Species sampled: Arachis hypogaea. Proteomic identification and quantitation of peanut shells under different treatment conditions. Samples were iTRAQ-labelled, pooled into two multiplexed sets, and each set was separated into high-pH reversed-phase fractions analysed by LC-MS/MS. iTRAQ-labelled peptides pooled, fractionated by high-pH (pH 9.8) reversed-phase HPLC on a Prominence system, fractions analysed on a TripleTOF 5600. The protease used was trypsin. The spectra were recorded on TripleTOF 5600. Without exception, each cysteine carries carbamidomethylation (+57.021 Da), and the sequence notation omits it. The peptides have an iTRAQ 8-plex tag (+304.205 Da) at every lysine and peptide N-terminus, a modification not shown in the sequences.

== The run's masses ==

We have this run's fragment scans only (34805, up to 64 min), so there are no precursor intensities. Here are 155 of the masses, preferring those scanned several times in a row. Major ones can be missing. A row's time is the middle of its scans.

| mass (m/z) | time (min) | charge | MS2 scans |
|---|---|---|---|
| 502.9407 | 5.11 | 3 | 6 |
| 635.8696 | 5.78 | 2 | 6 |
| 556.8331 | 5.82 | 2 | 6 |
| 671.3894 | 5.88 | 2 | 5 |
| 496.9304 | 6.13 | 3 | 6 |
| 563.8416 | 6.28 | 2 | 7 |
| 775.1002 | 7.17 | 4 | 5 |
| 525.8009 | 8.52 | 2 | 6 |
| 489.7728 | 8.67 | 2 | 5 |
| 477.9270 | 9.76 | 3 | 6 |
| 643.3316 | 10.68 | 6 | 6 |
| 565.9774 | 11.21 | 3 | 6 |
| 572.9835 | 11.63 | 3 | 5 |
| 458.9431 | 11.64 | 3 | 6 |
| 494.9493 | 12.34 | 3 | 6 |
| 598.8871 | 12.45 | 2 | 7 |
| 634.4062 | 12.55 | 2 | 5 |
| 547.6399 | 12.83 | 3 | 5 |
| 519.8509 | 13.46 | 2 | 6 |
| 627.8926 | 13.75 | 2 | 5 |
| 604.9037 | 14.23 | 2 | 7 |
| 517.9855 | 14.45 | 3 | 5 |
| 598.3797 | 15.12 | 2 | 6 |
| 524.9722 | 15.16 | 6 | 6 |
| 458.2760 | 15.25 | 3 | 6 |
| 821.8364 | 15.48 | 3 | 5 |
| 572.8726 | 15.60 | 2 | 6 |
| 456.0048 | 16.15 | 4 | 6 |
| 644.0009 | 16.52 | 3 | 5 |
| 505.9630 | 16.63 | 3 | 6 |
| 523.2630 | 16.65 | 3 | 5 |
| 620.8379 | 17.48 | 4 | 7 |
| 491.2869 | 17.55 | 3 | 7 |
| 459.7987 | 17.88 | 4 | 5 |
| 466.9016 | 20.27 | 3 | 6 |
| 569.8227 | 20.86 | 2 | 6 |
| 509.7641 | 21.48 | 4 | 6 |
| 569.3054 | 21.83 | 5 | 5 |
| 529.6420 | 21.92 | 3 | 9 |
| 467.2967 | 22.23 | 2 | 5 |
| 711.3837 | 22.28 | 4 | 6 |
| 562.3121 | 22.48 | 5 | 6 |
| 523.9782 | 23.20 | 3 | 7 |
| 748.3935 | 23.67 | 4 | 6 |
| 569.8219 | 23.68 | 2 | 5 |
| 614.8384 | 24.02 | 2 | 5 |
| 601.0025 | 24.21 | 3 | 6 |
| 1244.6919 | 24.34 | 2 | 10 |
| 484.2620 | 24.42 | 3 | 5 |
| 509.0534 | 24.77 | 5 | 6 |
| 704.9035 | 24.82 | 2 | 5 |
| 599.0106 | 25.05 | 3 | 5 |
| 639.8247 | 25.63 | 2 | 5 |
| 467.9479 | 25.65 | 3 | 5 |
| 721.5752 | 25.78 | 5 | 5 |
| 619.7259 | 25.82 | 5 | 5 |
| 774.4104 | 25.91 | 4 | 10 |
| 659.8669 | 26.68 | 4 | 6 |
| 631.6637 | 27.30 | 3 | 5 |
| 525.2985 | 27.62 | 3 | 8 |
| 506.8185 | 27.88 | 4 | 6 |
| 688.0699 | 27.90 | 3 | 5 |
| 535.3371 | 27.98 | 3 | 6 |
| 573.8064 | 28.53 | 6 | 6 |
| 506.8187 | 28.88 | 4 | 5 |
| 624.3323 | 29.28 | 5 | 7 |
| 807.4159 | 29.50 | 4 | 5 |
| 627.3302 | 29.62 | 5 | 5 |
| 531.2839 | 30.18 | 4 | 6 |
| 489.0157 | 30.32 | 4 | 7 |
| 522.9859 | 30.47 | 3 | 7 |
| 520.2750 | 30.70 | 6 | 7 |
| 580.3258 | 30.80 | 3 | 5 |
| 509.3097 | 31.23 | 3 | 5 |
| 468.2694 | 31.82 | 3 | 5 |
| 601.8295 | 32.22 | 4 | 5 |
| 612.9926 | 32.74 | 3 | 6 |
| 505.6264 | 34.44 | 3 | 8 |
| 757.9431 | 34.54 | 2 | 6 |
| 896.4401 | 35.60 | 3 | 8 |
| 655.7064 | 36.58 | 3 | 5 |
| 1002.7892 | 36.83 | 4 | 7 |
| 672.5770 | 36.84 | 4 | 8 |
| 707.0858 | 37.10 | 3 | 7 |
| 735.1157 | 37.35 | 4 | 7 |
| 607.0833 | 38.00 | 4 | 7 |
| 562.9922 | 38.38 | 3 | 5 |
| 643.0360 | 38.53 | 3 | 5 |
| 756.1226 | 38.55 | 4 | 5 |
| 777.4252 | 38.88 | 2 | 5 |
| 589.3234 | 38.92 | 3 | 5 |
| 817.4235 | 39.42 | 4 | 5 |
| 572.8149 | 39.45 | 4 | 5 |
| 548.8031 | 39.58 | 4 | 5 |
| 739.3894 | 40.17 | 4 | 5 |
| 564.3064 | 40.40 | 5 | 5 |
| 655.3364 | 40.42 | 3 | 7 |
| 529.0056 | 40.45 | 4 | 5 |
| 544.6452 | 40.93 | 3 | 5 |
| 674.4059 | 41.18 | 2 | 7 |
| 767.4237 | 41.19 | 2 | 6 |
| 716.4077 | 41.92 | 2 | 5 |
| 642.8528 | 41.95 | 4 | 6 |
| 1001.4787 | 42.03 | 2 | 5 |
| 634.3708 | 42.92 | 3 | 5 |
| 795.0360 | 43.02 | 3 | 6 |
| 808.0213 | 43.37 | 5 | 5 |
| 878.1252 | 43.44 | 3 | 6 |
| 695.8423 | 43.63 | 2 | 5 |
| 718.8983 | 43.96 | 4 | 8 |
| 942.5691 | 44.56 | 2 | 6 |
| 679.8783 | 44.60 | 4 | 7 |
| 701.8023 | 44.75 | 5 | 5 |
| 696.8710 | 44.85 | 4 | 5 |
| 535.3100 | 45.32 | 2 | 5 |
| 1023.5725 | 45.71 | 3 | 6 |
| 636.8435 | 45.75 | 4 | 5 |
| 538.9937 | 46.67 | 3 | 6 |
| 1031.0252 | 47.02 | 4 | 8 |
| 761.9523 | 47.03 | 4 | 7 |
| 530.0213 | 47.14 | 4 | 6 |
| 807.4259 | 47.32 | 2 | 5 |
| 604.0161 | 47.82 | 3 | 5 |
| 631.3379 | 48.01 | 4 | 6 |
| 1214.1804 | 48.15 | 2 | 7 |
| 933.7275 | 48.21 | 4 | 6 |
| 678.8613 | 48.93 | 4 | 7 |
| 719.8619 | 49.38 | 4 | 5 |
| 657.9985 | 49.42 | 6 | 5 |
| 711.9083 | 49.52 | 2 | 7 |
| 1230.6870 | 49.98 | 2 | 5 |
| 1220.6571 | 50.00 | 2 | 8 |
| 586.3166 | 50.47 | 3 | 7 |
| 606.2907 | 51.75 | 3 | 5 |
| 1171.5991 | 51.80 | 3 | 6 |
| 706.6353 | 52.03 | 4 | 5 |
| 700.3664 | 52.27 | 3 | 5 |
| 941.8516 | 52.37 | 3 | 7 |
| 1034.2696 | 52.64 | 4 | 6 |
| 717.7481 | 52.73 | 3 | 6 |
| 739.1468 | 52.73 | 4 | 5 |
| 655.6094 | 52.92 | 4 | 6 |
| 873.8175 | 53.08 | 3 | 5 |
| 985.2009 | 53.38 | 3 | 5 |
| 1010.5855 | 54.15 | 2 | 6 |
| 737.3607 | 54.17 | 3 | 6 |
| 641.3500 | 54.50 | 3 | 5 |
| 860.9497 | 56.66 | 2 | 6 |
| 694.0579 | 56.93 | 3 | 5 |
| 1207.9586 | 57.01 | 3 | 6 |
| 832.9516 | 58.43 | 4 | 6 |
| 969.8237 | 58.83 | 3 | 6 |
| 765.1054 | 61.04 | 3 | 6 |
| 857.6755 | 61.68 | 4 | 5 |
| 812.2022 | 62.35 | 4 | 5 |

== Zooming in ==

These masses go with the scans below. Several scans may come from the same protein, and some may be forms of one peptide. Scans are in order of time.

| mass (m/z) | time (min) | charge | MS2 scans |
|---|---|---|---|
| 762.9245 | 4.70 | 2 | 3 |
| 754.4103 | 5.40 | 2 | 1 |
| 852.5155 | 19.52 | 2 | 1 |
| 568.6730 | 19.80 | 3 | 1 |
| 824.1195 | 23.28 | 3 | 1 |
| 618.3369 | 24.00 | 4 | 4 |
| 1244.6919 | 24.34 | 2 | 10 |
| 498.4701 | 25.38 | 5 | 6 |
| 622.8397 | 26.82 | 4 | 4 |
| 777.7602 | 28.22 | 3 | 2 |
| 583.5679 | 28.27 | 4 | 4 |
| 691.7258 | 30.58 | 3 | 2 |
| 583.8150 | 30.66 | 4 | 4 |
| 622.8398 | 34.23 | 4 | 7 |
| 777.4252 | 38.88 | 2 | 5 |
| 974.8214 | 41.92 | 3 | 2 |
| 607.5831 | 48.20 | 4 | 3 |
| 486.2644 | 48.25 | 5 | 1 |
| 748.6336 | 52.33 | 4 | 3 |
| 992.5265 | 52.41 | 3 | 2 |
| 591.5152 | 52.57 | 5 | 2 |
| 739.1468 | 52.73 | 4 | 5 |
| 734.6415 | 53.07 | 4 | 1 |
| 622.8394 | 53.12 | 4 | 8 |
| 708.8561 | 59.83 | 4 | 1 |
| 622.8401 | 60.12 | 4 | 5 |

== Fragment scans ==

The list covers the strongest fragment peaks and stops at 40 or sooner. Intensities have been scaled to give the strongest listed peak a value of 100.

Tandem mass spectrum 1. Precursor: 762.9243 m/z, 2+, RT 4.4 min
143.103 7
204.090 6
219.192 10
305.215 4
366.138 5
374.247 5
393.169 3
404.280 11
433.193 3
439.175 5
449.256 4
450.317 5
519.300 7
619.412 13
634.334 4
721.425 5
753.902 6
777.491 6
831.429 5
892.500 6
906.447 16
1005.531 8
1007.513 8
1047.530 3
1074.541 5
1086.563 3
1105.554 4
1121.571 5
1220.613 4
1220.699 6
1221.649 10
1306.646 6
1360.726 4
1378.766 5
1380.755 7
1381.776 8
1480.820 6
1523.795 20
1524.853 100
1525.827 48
Ranked matches:
1. VDDNGTPAK, 0.98
Ions assigned:
y3: 619.412
y5: 777.491
y8: 1121.571
b1: 404.280
b2: 519.300
b3: 634.334
b6: 906.447
b8: 1074.541
prec: 1524.853
tag ion: 305.215

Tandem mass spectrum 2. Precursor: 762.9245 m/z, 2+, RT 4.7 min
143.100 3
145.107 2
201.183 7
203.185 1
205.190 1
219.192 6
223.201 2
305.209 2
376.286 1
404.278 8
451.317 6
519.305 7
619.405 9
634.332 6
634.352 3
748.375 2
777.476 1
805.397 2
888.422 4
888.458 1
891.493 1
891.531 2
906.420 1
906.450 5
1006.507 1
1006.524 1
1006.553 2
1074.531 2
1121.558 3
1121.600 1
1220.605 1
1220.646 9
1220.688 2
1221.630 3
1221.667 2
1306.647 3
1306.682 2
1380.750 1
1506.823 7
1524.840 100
Same precursor as scan 1 and at about the same time. The peaks in common include that scan's b1, b2, b3, b6, b8, y3, y5 and y8.
Ranked matches:
1. VDDNGTPAK, 0.99
Ions assigned:
y1: 451.317
y3: 619.405
y5: 777.476
y7: 1006.553
y8: 1121.558
b1: 404.278
b2: 519.305
b3: 634.332
b4: 748.375
b5: 805.397
b6: 906.450
b8: 1074.531
b6-18: 888.422
a1: 376.286
prec: 1524.840
tag ion: 305.209

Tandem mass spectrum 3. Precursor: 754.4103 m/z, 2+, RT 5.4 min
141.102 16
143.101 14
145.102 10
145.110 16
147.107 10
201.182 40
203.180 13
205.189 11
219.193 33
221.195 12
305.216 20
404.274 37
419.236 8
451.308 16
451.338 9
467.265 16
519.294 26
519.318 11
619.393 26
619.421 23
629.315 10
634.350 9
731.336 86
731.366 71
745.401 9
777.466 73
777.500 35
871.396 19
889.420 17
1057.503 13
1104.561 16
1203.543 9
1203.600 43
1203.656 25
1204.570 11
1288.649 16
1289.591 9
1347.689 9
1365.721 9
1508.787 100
Ranked matches: no reliable match

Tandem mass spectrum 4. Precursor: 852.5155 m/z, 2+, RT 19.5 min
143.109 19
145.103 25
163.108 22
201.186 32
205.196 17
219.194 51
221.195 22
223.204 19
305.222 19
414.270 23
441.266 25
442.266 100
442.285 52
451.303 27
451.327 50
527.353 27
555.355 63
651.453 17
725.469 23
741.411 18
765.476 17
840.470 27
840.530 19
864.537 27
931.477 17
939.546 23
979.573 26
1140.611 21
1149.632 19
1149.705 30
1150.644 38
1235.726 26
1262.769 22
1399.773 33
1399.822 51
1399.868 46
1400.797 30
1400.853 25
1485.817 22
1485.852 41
Ranked matches:
1. HIGIDVNSIK, 0.99
Ions assigned:
y1: 451.327
y4: 765.476
y5: 864.537
y6: 979.573
y9: 1262.769
b1: 442.266
b2: 555.355
b4: 725.469
b6: 939.546
b8: 1140.611
b9-18: 1235.726
a1: 414.270
a2: 527.353

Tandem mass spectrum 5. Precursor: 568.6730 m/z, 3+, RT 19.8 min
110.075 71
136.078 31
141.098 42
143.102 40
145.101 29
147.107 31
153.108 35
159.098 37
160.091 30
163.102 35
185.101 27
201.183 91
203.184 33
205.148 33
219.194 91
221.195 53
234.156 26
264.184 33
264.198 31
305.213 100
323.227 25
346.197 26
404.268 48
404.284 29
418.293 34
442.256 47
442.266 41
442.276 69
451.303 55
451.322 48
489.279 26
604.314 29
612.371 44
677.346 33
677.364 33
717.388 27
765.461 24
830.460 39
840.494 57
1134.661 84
Ranked matches:
1. HIGIDVNSIK, 0.90
Ions assigned:
y1: 451.322
b1: 442.276
b3: 612.371
b5: 840.494
tag ion: 305.213

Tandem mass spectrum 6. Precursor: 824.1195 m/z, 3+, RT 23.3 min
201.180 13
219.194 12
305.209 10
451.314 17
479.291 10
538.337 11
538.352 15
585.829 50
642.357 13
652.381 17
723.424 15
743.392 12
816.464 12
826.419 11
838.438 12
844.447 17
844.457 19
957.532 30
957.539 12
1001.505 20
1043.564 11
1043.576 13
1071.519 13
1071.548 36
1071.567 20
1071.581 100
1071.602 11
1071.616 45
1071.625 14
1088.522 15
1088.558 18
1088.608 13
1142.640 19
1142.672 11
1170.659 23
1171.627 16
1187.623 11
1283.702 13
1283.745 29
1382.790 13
Ranked matches:
1. RN[Ammonia-loss]GQTLNVLVSYDANSK, 0.40
2. RNGQ[Ammonia-loss]TLNVLVSYDANSK, 0.25
Ions assigned (best match):
y1: 451.314
y2: 538.352
y3: 652.381
y4: 723.424
y6: 1001.505
y7: 1088.558
y8: 1187.623
b5: 844.457
b6: 957.539
b7: 1071.581
b8: 1170.659
b8(2+): 585.829
b9: 1283.745
b10: 1382.790
y7-17: 1071.519
y9-17: 1283.702
a5: 816.464
tag ion: 305.209

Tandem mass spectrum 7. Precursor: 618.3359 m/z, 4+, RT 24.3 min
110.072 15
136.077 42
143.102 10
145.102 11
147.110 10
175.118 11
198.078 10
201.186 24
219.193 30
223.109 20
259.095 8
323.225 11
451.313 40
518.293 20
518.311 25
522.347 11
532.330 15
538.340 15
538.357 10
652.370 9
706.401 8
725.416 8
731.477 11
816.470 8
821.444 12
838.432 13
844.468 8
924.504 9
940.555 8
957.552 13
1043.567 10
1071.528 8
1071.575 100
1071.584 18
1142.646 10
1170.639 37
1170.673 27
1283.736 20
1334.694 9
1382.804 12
Ranked matches:
1. RN[Ammonia-loss]GQTLNVLVSYDANSK, 0.40
2. RNGQ[Ammonia-loss]TLNVLVSYDANSK, 0.25
3. RNGQTLN[Ammonia-loss]VLVSYDANSK, 0.05
Ions assigned (best match):
y1: 451.313
y2: 538.357
b5: 844.468
b6: 957.552
b7: 1071.584
b8: 1170.639
b9: 1283.736
b10: 1382.804
y4-17: 706.401
y5-17: 821.444
y7-17: 1071.528
imm. Y: 136.077

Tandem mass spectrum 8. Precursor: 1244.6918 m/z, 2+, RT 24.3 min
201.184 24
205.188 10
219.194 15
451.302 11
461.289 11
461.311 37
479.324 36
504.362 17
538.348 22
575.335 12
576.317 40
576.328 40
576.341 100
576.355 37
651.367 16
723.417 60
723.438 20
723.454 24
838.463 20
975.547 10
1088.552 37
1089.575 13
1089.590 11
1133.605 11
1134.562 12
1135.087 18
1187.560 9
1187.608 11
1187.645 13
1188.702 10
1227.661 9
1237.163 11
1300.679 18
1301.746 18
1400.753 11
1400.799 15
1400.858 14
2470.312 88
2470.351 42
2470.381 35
Ranked matches:
1. RN[Deamidated]GQTLNVLVSYDANSK, 0.85
Ions assigned:
y2: 538.348
y4: 723.438
y5: 838.463
y7: 1088.552
y8: 1187.608
y9: 1300.679
b1: 461.311
b2: 576.341
b6: 975.547
b7: 1089.590
b9: 1301.746
b9(2+): 651.367
b10: 1400.799

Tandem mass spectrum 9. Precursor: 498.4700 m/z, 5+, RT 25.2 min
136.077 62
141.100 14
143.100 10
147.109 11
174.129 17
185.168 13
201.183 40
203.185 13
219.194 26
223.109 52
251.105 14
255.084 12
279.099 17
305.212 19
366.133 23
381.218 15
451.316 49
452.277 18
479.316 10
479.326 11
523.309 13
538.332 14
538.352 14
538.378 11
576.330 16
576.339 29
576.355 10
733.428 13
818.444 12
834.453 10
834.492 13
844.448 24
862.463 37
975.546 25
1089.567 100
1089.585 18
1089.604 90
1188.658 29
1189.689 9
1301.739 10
The same neutral mass as scan 8, in a different charge state. Recurring here: scan 8's b2, b6, b7, b9 and y2.
Ranked matches:
1. RN[Deamidated]GQTLNVLVSYDANSK, 0.55
2. R[Deamidated]NGQTLNVLVSYDANSK, 0.40
Ions assigned (best match):
y1: 451.316
y2: 538.352
b2: 576.339
b4(2+): 381.218
b5: 862.463
b6: 975.546
b7: 1089.604
b8: 1188.658
b9: 1301.739
b5-18: 844.448
int. YD: 279.099
imm. Y: 136.077
tag ion: 305.212

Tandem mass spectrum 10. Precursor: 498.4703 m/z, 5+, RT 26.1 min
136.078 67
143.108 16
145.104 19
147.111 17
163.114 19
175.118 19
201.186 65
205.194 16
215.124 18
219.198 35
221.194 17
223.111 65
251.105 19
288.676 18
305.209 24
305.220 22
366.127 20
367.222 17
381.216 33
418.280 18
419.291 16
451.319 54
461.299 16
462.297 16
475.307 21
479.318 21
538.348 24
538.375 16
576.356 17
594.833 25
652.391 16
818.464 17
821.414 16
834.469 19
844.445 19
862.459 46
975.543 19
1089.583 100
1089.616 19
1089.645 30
Same neutral mass as scan 8, in a different charge state, but 2 min later. Shared peaks include scan 8's b6, b7 and y2.
Ranked matches:
1. RN[Deamidated]GQTLNVLVSYDANSK, 0.55
2. R[Deamidated]NGQTLNVLVSYDANSK, 0.30
Ions assigned (best match):
y1: 451.319
y2: 538.348
y3: 652.391
b2(2+): 288.676
b4(2+): 381.216
b5: 862.459
b6: 975.543
b7: 1089.583
b8(2+): 594.833
b5-18: 844.445
a5: 834.469
int. SYD: 366.127
imm. Y: 136.078
tag ion: 305.209

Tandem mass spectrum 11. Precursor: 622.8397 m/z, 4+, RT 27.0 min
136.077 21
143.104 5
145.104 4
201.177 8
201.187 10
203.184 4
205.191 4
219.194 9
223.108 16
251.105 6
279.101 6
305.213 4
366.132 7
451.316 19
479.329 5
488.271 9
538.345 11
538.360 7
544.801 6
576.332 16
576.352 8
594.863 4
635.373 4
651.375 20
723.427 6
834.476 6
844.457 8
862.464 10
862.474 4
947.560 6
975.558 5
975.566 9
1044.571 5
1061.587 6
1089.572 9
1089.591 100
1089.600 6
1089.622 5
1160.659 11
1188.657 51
The same neutral mass as scan 8, at another charge, but 3 min later. Shared peaks include scan 8's b2, b6, b7, b9(2+), y2 and y4.
Ranked matches:
1. RN[Deamidated]GQTLNVLVSYDANSK, 0.95
Ions assigned:
y1: 451.316
y2: 538.345
y4: 723.427
b2: 576.332
b5: 862.464
b6: 975.558
b7: 1089.591
b8: 1188.657
b9(2+): 651.375
b5-18: 844.457
a8: 1160.659
imm. Y: 136.077
tag ion: 305.213

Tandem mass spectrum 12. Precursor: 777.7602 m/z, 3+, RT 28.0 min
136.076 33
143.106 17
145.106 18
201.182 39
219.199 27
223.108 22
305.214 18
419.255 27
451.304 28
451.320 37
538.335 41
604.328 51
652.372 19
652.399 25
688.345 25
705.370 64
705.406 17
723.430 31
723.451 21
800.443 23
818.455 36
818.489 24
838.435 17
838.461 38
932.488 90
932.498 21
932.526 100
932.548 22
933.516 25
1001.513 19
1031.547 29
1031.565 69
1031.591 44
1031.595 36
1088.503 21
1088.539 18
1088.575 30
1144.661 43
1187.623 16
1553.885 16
Against scan 11, the neutral mass is about 157.07 Da lighter. Recurring here: scan 11's y1 and y4. Moved by the same mass: scan 11's b2 to 419.255 (b1 here), b8 to 1031.591 (b7 here).
Ranked matches:
1. NGQTLNVLVSYDANSK, 0.99
Ions assigned:
y1: 451.320
y3: 652.399
y4: 723.430
y5: 838.461
y6: 1001.513
y7: 1088.539
y8: 1187.623
b1: 419.255
b3: 604.328
b4: 705.370
b5: 818.455
b6: 932.498
b7: 1031.591
b8: 1144.661
b4-17: 688.345
b5-18: 800.443
imm. Y: 136.076
tag ion: 305.214

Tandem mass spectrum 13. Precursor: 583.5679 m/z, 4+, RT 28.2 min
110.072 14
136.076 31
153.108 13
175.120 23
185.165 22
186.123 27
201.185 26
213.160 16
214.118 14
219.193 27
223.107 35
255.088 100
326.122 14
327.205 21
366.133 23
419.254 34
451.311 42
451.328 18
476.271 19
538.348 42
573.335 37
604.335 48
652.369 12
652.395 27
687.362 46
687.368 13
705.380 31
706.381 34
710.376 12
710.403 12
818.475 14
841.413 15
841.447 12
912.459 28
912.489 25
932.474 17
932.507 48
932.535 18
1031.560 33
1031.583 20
The same neutral mass as scan 12, in a different charge state and at about the same time. Recurring here: scan 12's b1, b3, b4, b6, b7, y1 and y3.
Ranked matches:
1. NGQTLNVLVSYDANSK, 0.99
Ions assigned:
y1: 451.311
y2: 538.348
y3: 652.395
b1: 419.254
b2: 476.271
b3: 604.335
b4: 705.380
b5: 818.475
b6: 932.507
b7: 1031.583
b4-18: 687.368
imm. Y: 136.076

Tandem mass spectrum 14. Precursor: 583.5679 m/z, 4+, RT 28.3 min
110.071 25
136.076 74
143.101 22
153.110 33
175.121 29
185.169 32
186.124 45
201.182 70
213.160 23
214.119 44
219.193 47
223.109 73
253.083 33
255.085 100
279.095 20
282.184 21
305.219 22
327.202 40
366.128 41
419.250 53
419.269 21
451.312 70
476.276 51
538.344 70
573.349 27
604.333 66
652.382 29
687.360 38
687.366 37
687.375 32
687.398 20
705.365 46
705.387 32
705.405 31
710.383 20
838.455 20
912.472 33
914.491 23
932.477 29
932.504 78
The same precursor as scan 13 and at about the same time. Recurring here: scan 13's b1, b2, b3, b4, b6, y1, y2 and y3.
Ranked matches:
1. NGQTLNVLVSYDANSK, 0.99
Ions assigned:
y1: 451.312
y2: 538.344
y3: 652.382
y5: 838.455
b1: 419.250
b2: 476.276
b3: 604.333
b4: 705.387
b6: 932.504
y4-18: 705.405
b4-18: 687.375
b6-18: 914.491
int. LNV: 327.202
int. SYD: 366.128
imm. Y: 136.076

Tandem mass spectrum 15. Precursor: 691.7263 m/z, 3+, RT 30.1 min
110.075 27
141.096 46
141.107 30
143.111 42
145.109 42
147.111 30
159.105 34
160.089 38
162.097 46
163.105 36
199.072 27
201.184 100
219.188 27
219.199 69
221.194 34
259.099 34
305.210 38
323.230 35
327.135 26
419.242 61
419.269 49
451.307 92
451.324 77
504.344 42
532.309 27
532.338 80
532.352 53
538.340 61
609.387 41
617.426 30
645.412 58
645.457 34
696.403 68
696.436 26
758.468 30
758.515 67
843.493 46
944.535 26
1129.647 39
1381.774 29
Ranked matches:
1. NLILQGDATFSASK, 0.99
Ions assigned:
y1: 451.324
y2: 538.340
y3: 609.387
y5: 843.493
y6: 944.535
b2: 532.338
b3: 645.412
b4: 758.515
b8: 1129.647
a2: 504.344
a3: 617.426
tag ion: 305.210

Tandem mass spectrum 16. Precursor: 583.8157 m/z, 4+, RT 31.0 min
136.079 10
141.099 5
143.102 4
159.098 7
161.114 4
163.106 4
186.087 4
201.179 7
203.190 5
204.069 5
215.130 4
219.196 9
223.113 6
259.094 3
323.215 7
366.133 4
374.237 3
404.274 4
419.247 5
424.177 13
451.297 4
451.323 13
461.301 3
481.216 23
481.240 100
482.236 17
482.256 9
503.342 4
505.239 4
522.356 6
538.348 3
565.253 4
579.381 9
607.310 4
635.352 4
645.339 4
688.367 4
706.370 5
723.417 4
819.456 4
Relative to scan 13, the neutral mass is about 0.99 Da heavier. Recurring here: that scan's y1 and y2. Shifted by that mass: that scan's b4 to 706.370, b5 to 819.456.
Ranked matches:
1. N[Deamidated]GQTLNVLVSYDANSK, 0.60
2. NGQ[Deamidated]TLNVLVSYDANSK, 0.10
Ions assigned (best match):
y1: 451.323
y2: 538.348
y4: 723.417
b4: 706.370
b5: 819.456
b4-18: 688.367
imm. Y: 136.079

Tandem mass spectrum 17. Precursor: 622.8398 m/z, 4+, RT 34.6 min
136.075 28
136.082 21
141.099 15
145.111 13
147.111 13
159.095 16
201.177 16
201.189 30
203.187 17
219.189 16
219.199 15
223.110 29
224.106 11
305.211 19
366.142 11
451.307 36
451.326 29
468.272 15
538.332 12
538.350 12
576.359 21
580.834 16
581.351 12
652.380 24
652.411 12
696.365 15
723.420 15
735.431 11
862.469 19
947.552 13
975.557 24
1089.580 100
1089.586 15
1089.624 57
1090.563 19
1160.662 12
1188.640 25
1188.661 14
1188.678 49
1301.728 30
The same precursor as scan 11, but 8 min later. Shared peaks include scan 11's b5, b6, b7, b8, y1, y2 and y4.
Ranked matches:
1. RN[Deamidated]GQTLNVLVSYDANSK, 0.85
Ions assigned:
y1: 451.326
y2: 538.350
y4: 723.420
b5: 862.469
b6: 975.557
b7: 1089.586
b8: 1188.661
b9: 1301.728
b11-18(2+): 735.431
a6: 947.552
a8: 1160.662
imm. Y: 136.075
tag ion: 305.211

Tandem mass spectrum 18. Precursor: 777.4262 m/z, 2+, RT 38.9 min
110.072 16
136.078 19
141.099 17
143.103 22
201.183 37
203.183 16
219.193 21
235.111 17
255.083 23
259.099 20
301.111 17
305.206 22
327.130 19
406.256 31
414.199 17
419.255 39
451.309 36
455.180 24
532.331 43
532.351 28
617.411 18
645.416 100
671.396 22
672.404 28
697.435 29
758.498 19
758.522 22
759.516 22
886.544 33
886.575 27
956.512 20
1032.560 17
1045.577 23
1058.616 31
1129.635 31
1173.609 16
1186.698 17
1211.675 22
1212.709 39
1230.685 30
Relative to scan 15, this peptide measures about 519.32 Da lighter. Shared peaks include scan 15's b2, b3, b4 and b8.
Ranked matches:
1. NLILQGDATFSA, 0.99
Ions assigned:
b1: 419.255
b2: 532.331
b3: 645.416
b4: 758.498
b5: 886.575
b7: 1058.616
b8: 1129.635
b9: 1230.685
a3: 617.411
int. QGD: 301.111

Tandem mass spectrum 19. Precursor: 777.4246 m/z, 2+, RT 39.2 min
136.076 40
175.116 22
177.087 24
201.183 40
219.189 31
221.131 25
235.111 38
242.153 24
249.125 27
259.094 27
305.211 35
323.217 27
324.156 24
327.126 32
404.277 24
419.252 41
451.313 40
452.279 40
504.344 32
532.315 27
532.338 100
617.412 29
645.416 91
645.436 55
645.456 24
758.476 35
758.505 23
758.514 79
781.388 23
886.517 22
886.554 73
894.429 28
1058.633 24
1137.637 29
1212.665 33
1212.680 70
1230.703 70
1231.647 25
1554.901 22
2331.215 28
Same precursor as scan 18 and at about the same time. The peaks in common include scan 18's b1, b2, b3, b4, b7 and b9.
Ranked matches:
1. NLILQGDATFSA, 0.99
Ions assigned:
y2: 177.087
y3: 324.156
b1: 419.252
b2: 532.338
b3: 645.416
b4: 758.505
b5: 886.554
b7: 1058.633
b9: 1230.703
b9-18: 1212.680
a2: 504.344
tag ion: 305.211

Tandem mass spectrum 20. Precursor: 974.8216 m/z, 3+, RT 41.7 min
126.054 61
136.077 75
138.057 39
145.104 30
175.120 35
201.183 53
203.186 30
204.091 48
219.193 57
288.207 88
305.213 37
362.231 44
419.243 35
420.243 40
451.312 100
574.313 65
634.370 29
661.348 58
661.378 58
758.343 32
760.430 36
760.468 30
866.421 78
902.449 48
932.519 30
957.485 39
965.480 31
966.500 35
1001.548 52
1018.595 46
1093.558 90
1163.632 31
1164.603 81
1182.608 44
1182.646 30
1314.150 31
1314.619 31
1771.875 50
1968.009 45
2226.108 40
Ranked matches:
1. N[Deamidated]LQVTASYPDGQSYQVSYNVDLR, 0.75
Ions assigned:
y1: 175.120
y2: 288.207
y7: 866.421
y9: 1093.558
b1: 420.243
b3: 661.378
b6: 932.519
b8: 1182.646
b7-18: 1001.548
b8-18: 1164.603
imm. Y: 136.077
tag ion: 305.213

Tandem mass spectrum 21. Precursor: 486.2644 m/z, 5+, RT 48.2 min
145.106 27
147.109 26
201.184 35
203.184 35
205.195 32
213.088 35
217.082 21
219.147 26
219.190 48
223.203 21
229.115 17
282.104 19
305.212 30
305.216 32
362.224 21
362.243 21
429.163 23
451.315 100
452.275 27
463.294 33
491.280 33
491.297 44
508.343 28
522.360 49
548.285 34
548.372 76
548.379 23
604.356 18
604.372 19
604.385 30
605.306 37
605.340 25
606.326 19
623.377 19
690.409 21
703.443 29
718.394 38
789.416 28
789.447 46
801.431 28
Ranked matches:
1. GADGIAFFIAAPDSEIPK, 0.60
Ions assigned:
y1: 451.315
y2: 548.372
b5: 718.394
b6: 789.447
a5: 690.409
int. PDSE: 429.163
tag ion: 305.212

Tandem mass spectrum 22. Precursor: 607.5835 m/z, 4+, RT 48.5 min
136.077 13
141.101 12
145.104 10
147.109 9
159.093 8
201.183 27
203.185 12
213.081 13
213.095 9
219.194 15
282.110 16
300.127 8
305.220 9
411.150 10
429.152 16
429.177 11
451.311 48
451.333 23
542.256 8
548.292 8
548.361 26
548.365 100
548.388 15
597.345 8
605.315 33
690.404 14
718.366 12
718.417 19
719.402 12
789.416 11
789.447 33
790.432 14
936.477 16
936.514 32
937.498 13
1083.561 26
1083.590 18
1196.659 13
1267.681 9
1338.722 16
Ranked matches:
1. GADGIAFFIAAPDSEIPK, 0.99
Ions assigned:
y1: 451.311
y2: 548.365
b3: 548.292
b4: 605.315
b5: 718.417
b6: 789.447
b7: 936.514
b8: 1083.590
b9: 1196.659
b10: 1267.681
b11: 1338.722
a5: 690.404

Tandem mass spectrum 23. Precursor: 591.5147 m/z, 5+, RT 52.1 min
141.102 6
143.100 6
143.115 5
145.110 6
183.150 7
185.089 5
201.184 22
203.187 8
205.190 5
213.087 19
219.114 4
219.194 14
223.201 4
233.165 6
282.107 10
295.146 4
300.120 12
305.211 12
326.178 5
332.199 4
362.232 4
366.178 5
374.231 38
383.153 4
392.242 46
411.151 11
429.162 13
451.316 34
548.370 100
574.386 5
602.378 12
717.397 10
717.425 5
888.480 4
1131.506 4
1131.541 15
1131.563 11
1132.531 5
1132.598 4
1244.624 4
Against scan 22, this peptide measures about 526.23 Da heavier. The peaks in common include scan 22's y1 and y2. Moved by the same mass: that scan's b4 to 1131.563 (b9 here), b5 to 1244.624 (b10 here).
Ranked matches:
1. SPIDNGADGIAFFIAAPDSEIPK, 0.90
Ions assigned:
y1: 451.316
y2: 548.370
b1: 392.242
b3: 602.378
b4: 717.397
b6: 888.480
b9: 1131.563
b10: 1244.624
a3: 574.386
int. PD: 213.087
int. PDS-18: 282.107
int. PDS: 300.120
int. AFF: 366.178
int. PDSE: 429.162
tag ion: 305.211

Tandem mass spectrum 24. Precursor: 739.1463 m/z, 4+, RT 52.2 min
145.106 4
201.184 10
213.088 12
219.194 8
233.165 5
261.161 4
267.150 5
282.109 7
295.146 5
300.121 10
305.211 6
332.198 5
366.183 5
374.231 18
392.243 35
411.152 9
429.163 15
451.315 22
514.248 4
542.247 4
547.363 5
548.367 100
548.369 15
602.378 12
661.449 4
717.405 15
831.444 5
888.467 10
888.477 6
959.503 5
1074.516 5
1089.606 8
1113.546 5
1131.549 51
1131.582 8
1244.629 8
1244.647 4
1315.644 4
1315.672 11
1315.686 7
The same neutral mass as scan 23, in a different charge state and at about the same time. Recurring here: scan 23's b1, b3, b4, b6, b9, b10, y1 and y2.
Ranked matches:
1. SPIDNGADGIAFFIAAPDSEIPK, 0.99
Ions assigned:
y1: 451.315
y2: 548.369
y3: 661.449
y7: 1089.606
b1: 392.243
b3: 602.378
b4: 717.405
b5: 831.444
b6: 888.477
b7: 959.503
b8: 1074.516
b9: 1131.549
b10: 1244.647
b11: 1315.686
b9-18: 1113.546
int. PD: 213.088
int. FI-28: 233.165
int. FI: 261.161
int. PDSE: 429.163
tag ion: 305.211

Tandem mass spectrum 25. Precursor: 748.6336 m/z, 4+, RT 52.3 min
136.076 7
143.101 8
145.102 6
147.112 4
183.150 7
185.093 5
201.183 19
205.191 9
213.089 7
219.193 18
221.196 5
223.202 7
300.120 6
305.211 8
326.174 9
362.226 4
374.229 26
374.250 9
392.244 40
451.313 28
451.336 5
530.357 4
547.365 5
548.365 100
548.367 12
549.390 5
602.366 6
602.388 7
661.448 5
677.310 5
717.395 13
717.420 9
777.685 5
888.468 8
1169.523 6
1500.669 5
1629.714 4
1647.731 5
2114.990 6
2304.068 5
Against scan 24, the neutral mass is about 37.95 Da heavier. Recurring here: that scan's b1, b3, b4, b6, y1, y2 and y3. Moved by the same mass: scan 24's b9 to 1169.523.
Ranked matches:
1. SPIDNGADGIAFFIAAPDSEIPK + a calcium ion in place of two protons (+37.947 Da) (site open), 0.90
Ions assigned:
y1: 451.313
y2: 548.367
y3: 661.448
b1: 392.244
b3: 602.388
b4: 717.420
b6: 888.468
b9: 1169.523
b12: 1500.669
b13: 1647.731
b18: 2114.990
y2-18: 530.357
b13-18: 1629.714
tag ion: 305.211

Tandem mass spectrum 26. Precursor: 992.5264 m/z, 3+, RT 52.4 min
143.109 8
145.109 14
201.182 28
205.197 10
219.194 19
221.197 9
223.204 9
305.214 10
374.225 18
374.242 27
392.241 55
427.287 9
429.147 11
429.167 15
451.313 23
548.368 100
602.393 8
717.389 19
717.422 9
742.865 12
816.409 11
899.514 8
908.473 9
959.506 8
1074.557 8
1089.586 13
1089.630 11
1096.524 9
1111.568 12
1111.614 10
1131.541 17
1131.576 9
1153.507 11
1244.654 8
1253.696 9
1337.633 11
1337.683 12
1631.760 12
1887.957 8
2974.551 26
Ranked matches:
1. SPIDNGADGIAFFIAAPDSEIPK + a sodium ion in place of a proton (+21.982 Da) (site open), 0.40
Ions assigned:
y1: 451.313
y2: 548.368
y5: 899.514
b1: 392.241
b3: 602.393
b4: 717.422
b7: 959.506
b8: 1074.557
b9: 1131.541
b10: 1244.654
tag ion: 305.214

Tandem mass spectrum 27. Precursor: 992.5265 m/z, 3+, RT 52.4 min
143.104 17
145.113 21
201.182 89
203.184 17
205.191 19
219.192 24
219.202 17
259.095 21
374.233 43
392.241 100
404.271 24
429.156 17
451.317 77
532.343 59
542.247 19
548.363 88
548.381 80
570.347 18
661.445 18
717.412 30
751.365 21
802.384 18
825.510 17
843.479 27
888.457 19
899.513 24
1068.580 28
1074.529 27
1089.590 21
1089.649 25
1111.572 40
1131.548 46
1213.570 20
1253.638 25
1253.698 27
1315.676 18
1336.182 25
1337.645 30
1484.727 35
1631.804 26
Ranked matches: none found

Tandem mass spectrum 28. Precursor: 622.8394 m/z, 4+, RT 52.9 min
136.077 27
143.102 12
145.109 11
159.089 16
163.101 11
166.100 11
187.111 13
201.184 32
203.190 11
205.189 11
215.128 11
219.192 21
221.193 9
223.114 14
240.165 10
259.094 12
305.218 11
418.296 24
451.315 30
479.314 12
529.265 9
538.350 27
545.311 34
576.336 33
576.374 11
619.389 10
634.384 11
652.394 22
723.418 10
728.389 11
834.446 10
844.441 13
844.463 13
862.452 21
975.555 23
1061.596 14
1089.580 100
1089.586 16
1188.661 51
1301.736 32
Same precursor as scan 11, but 26 min later. The peaks in common include that scan's b2, b5, b6, b7, b8, y1, y2 and y4.
Ranked matches:
1. RN[Deamidated]GQTLNVLVSYDANSK, 0.90
2. R[Deamidated]NGQTLNVLVSYDANSK, 0.10
Ions assigned (best match):
y1: 451.315
y2: 538.350
y3: 652.394
y4: 723.418
b2: 576.336
b5: 862.452
b6: 975.555
b7: 1089.586
b7(2+): 545.311
b8: 1188.661
b9: 1301.736
y3-18: 634.384
b5-18: 844.463
a7: 1061.596
imm. Y: 136.077

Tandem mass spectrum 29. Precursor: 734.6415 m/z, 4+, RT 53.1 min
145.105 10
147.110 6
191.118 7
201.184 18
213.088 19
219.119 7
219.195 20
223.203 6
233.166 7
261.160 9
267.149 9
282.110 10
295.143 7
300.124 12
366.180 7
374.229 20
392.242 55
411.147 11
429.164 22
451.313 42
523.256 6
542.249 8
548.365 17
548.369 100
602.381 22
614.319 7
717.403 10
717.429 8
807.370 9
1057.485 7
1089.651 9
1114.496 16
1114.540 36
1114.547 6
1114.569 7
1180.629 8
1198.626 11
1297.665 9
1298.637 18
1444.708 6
Ranked matches:
1. SPIDNGAD[Dehydrated]GIAFFIAAPDSEIPK, 0.30
Ions assigned:
y1: 451.313
y2: 548.369
b1: 392.242
b3: 602.381
b4: 717.403
b11: 1297.665
int. AFF: 366.180

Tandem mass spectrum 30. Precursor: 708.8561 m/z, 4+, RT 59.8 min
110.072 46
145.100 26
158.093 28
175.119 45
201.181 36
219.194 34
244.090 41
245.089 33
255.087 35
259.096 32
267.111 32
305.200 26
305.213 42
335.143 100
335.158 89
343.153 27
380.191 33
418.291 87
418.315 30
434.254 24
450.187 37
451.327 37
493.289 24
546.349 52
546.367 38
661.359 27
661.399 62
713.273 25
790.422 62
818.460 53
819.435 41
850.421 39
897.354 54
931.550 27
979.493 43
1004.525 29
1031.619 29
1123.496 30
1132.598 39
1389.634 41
Ranked matches:
1. IQDEVDQVVIHELINAFDDCR, 0.90
Ions assigned:
y1: 175.119
y2: 335.143
y7: 897.354
y11: 1389.634
b1: 418.291
b2: 546.349
b4: 790.422
b6: 1004.525
b7: 1132.598
y1-17: 158.093
int. IHE: 380.191
imm. H: 110.072
tag ion: 305.213

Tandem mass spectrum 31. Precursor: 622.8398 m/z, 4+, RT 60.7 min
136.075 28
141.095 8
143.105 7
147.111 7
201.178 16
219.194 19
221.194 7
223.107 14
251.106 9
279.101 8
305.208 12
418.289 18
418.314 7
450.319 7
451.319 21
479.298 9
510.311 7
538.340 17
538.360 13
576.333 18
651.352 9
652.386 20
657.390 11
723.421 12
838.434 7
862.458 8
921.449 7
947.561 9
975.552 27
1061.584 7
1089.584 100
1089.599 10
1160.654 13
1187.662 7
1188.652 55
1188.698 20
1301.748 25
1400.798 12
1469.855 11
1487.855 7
Same precursor as scan 17, but 26 min later. The peaks in common include that scan's b5, b6, b7, b8, b9, y1, y2 and y4.
Ranked matches:
1. RN[Deamidated]GQTLNVLVSYDANSK, 0.85
Ions assigned:
y1: 451.319
y2: 538.360
y3: 652.386
y4: 723.421
b2: 576.333
b5: 862.458
b6: 975.552
b7: 1089.599
b8: 1188.652
b9: 1301.748
b10: 1400.798
b11: 1487.855
b11-18: 1469.855
imm. Y: 136.075

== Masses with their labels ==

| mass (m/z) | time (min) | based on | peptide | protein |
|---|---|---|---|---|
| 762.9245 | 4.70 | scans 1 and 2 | VDDNGTPAK | Alpha-methyl-mannoside-specific lectin (Q70DJ5) |
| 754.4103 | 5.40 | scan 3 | unknown | - |
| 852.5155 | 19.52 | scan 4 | HIGIDVNSIK | a variant or close relative of Alpha-methyl-mannoside-specific lectin (Q70DJ5) |
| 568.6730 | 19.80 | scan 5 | HIGIDVNSIK | a variant or close relative of Alpha-methyl-mannoside-specific lectin (Q70DJ5) |
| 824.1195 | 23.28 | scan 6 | RN[Ammonia-loss]GQTLNVLVSYDANSK (only a guess) | Alpha-methyl-mannoside-specific lectin (Q70DJ5), if the peptide is right |
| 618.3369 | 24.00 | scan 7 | RN[Ammonia-loss]GQTLNVLVSYDANSK (only a guess) | Alpha-methyl-mannoside-specific lectin (Q70DJ5), if the peptide is right |
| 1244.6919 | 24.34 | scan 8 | RN[Deamidated]GQTLNVLVSYDANSK | Alpha-methyl-mannoside-specific lectin (Q70DJ5) |
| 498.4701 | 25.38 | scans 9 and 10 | RN[Deamidated]GQTLNVLVSYDANSK (site uncertain) | Alpha-methyl-mannoside-specific lectin (Q70DJ5) |
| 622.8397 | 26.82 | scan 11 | RN[Deamidated]GQTLNVLVSYDANSK | Alpha-methyl-mannoside-specific lectin (Q70DJ5) |
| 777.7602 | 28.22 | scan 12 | NGQTLNVLVSYDANSK | Alpha-methyl-mannoside-specific lectin (Q70DJ5) |
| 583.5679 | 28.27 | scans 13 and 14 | NGQTLNVLVSYDANSK | Alpha-methyl-mannoside-specific lectin (Q70DJ5) |
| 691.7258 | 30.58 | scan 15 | NLILQGDATFSASK | Alpha-methyl-mannoside-specific lectin (Q70DJ5) |
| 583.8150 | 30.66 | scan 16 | N[Deamidated]GQTLNVLVSYDANSK (uncertain) | Alpha-methyl-mannoside-specific lectin (Q70DJ5), if the peptide is right |
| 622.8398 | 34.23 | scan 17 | RN[Deamidated]GQTLNVLVSYDANSK | Alpha-methyl-mannoside-specific lectin (Q70DJ5) |
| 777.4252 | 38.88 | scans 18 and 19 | NLILQGDATFSA | Alpha-methyl-mannoside-specific lectin (Q70DJ5) |
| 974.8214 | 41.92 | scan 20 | N[Deamidated]LQVTASYPDGQSYQVSYNVDLR (uncertain) | Alpha-methyl-mannoside-specific lectin (Q70DJ5), if the peptide is right |
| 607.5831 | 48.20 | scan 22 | GADGIAFFIAAPDSEIPK | Alpha-methyl-mannoside-specific lectin (Q70DJ5) |
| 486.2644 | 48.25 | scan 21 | GADGIAFFIAAPDSEIPK (uncertain) | Alpha-methyl-mannoside-specific lectin (Q70DJ5), if the peptide is right |
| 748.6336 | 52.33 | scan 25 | SPIDNGADGIAFFIAAPDSEIPK with a calcium ion in place of two protons (+37.947 Da); the site is not settled | Alpha-methyl-mannoside-specific lectin (Q70DJ5) |
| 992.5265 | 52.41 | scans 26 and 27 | SPIDNGADGIAFFIAAPDSEIPK plus a sodium ion in place of a proton (+21.982 Da), site not determined (only a guess) | Alpha-methyl-mannoside-specific lectin (Q70DJ5), if the peptide is right |
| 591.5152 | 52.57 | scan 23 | SPIDNGADGIAFFIAAPDSEIPK | Alpha-methyl-mannoside-specific lectin (Q70DJ5) |
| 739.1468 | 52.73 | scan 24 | SPIDNGADGIAFFIAAPDSEIPK | Alpha-methyl-mannoside-specific lectin (Q70DJ5) |
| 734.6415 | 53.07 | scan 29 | SPIDNGAD[Dehydrated]GIAFFIAAPDSEIPK (only a guess) | Alpha-methyl-mannoside-specific lectin (Q70DJ5), if the peptide is right |
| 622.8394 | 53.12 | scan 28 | RN[Deamidated]GQTLNVLVSYDANSK (site uncertain) | Alpha-methyl-mannoside-specific lectin (Q70DJ5) |
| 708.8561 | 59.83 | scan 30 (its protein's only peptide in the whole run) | IQDEVDQVVIHELINAFDDCR | Mitochondrial inner membrane protease ATP23 (A0A445AGT3) (rests on one peptide) |
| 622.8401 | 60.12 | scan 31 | RN[Deamidated]GQTLNVLVSYDANSK | Alpha-methyl-mannoside-specific lectin (Q70DJ5) |

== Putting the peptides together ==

- Scans 1, 2, 4, 5, 8, 9, 10, 11, 12, 13, 14, 15, 17, 18, 19, 22, 23, 24, 25, 28 and 31: 8 peptides of Alpha-methyl-mannoside-specific lectin (Q70DJ5) or of its close relatives. Scans 6, 7, 16, 20, 21, 26 and 29 may belong here too.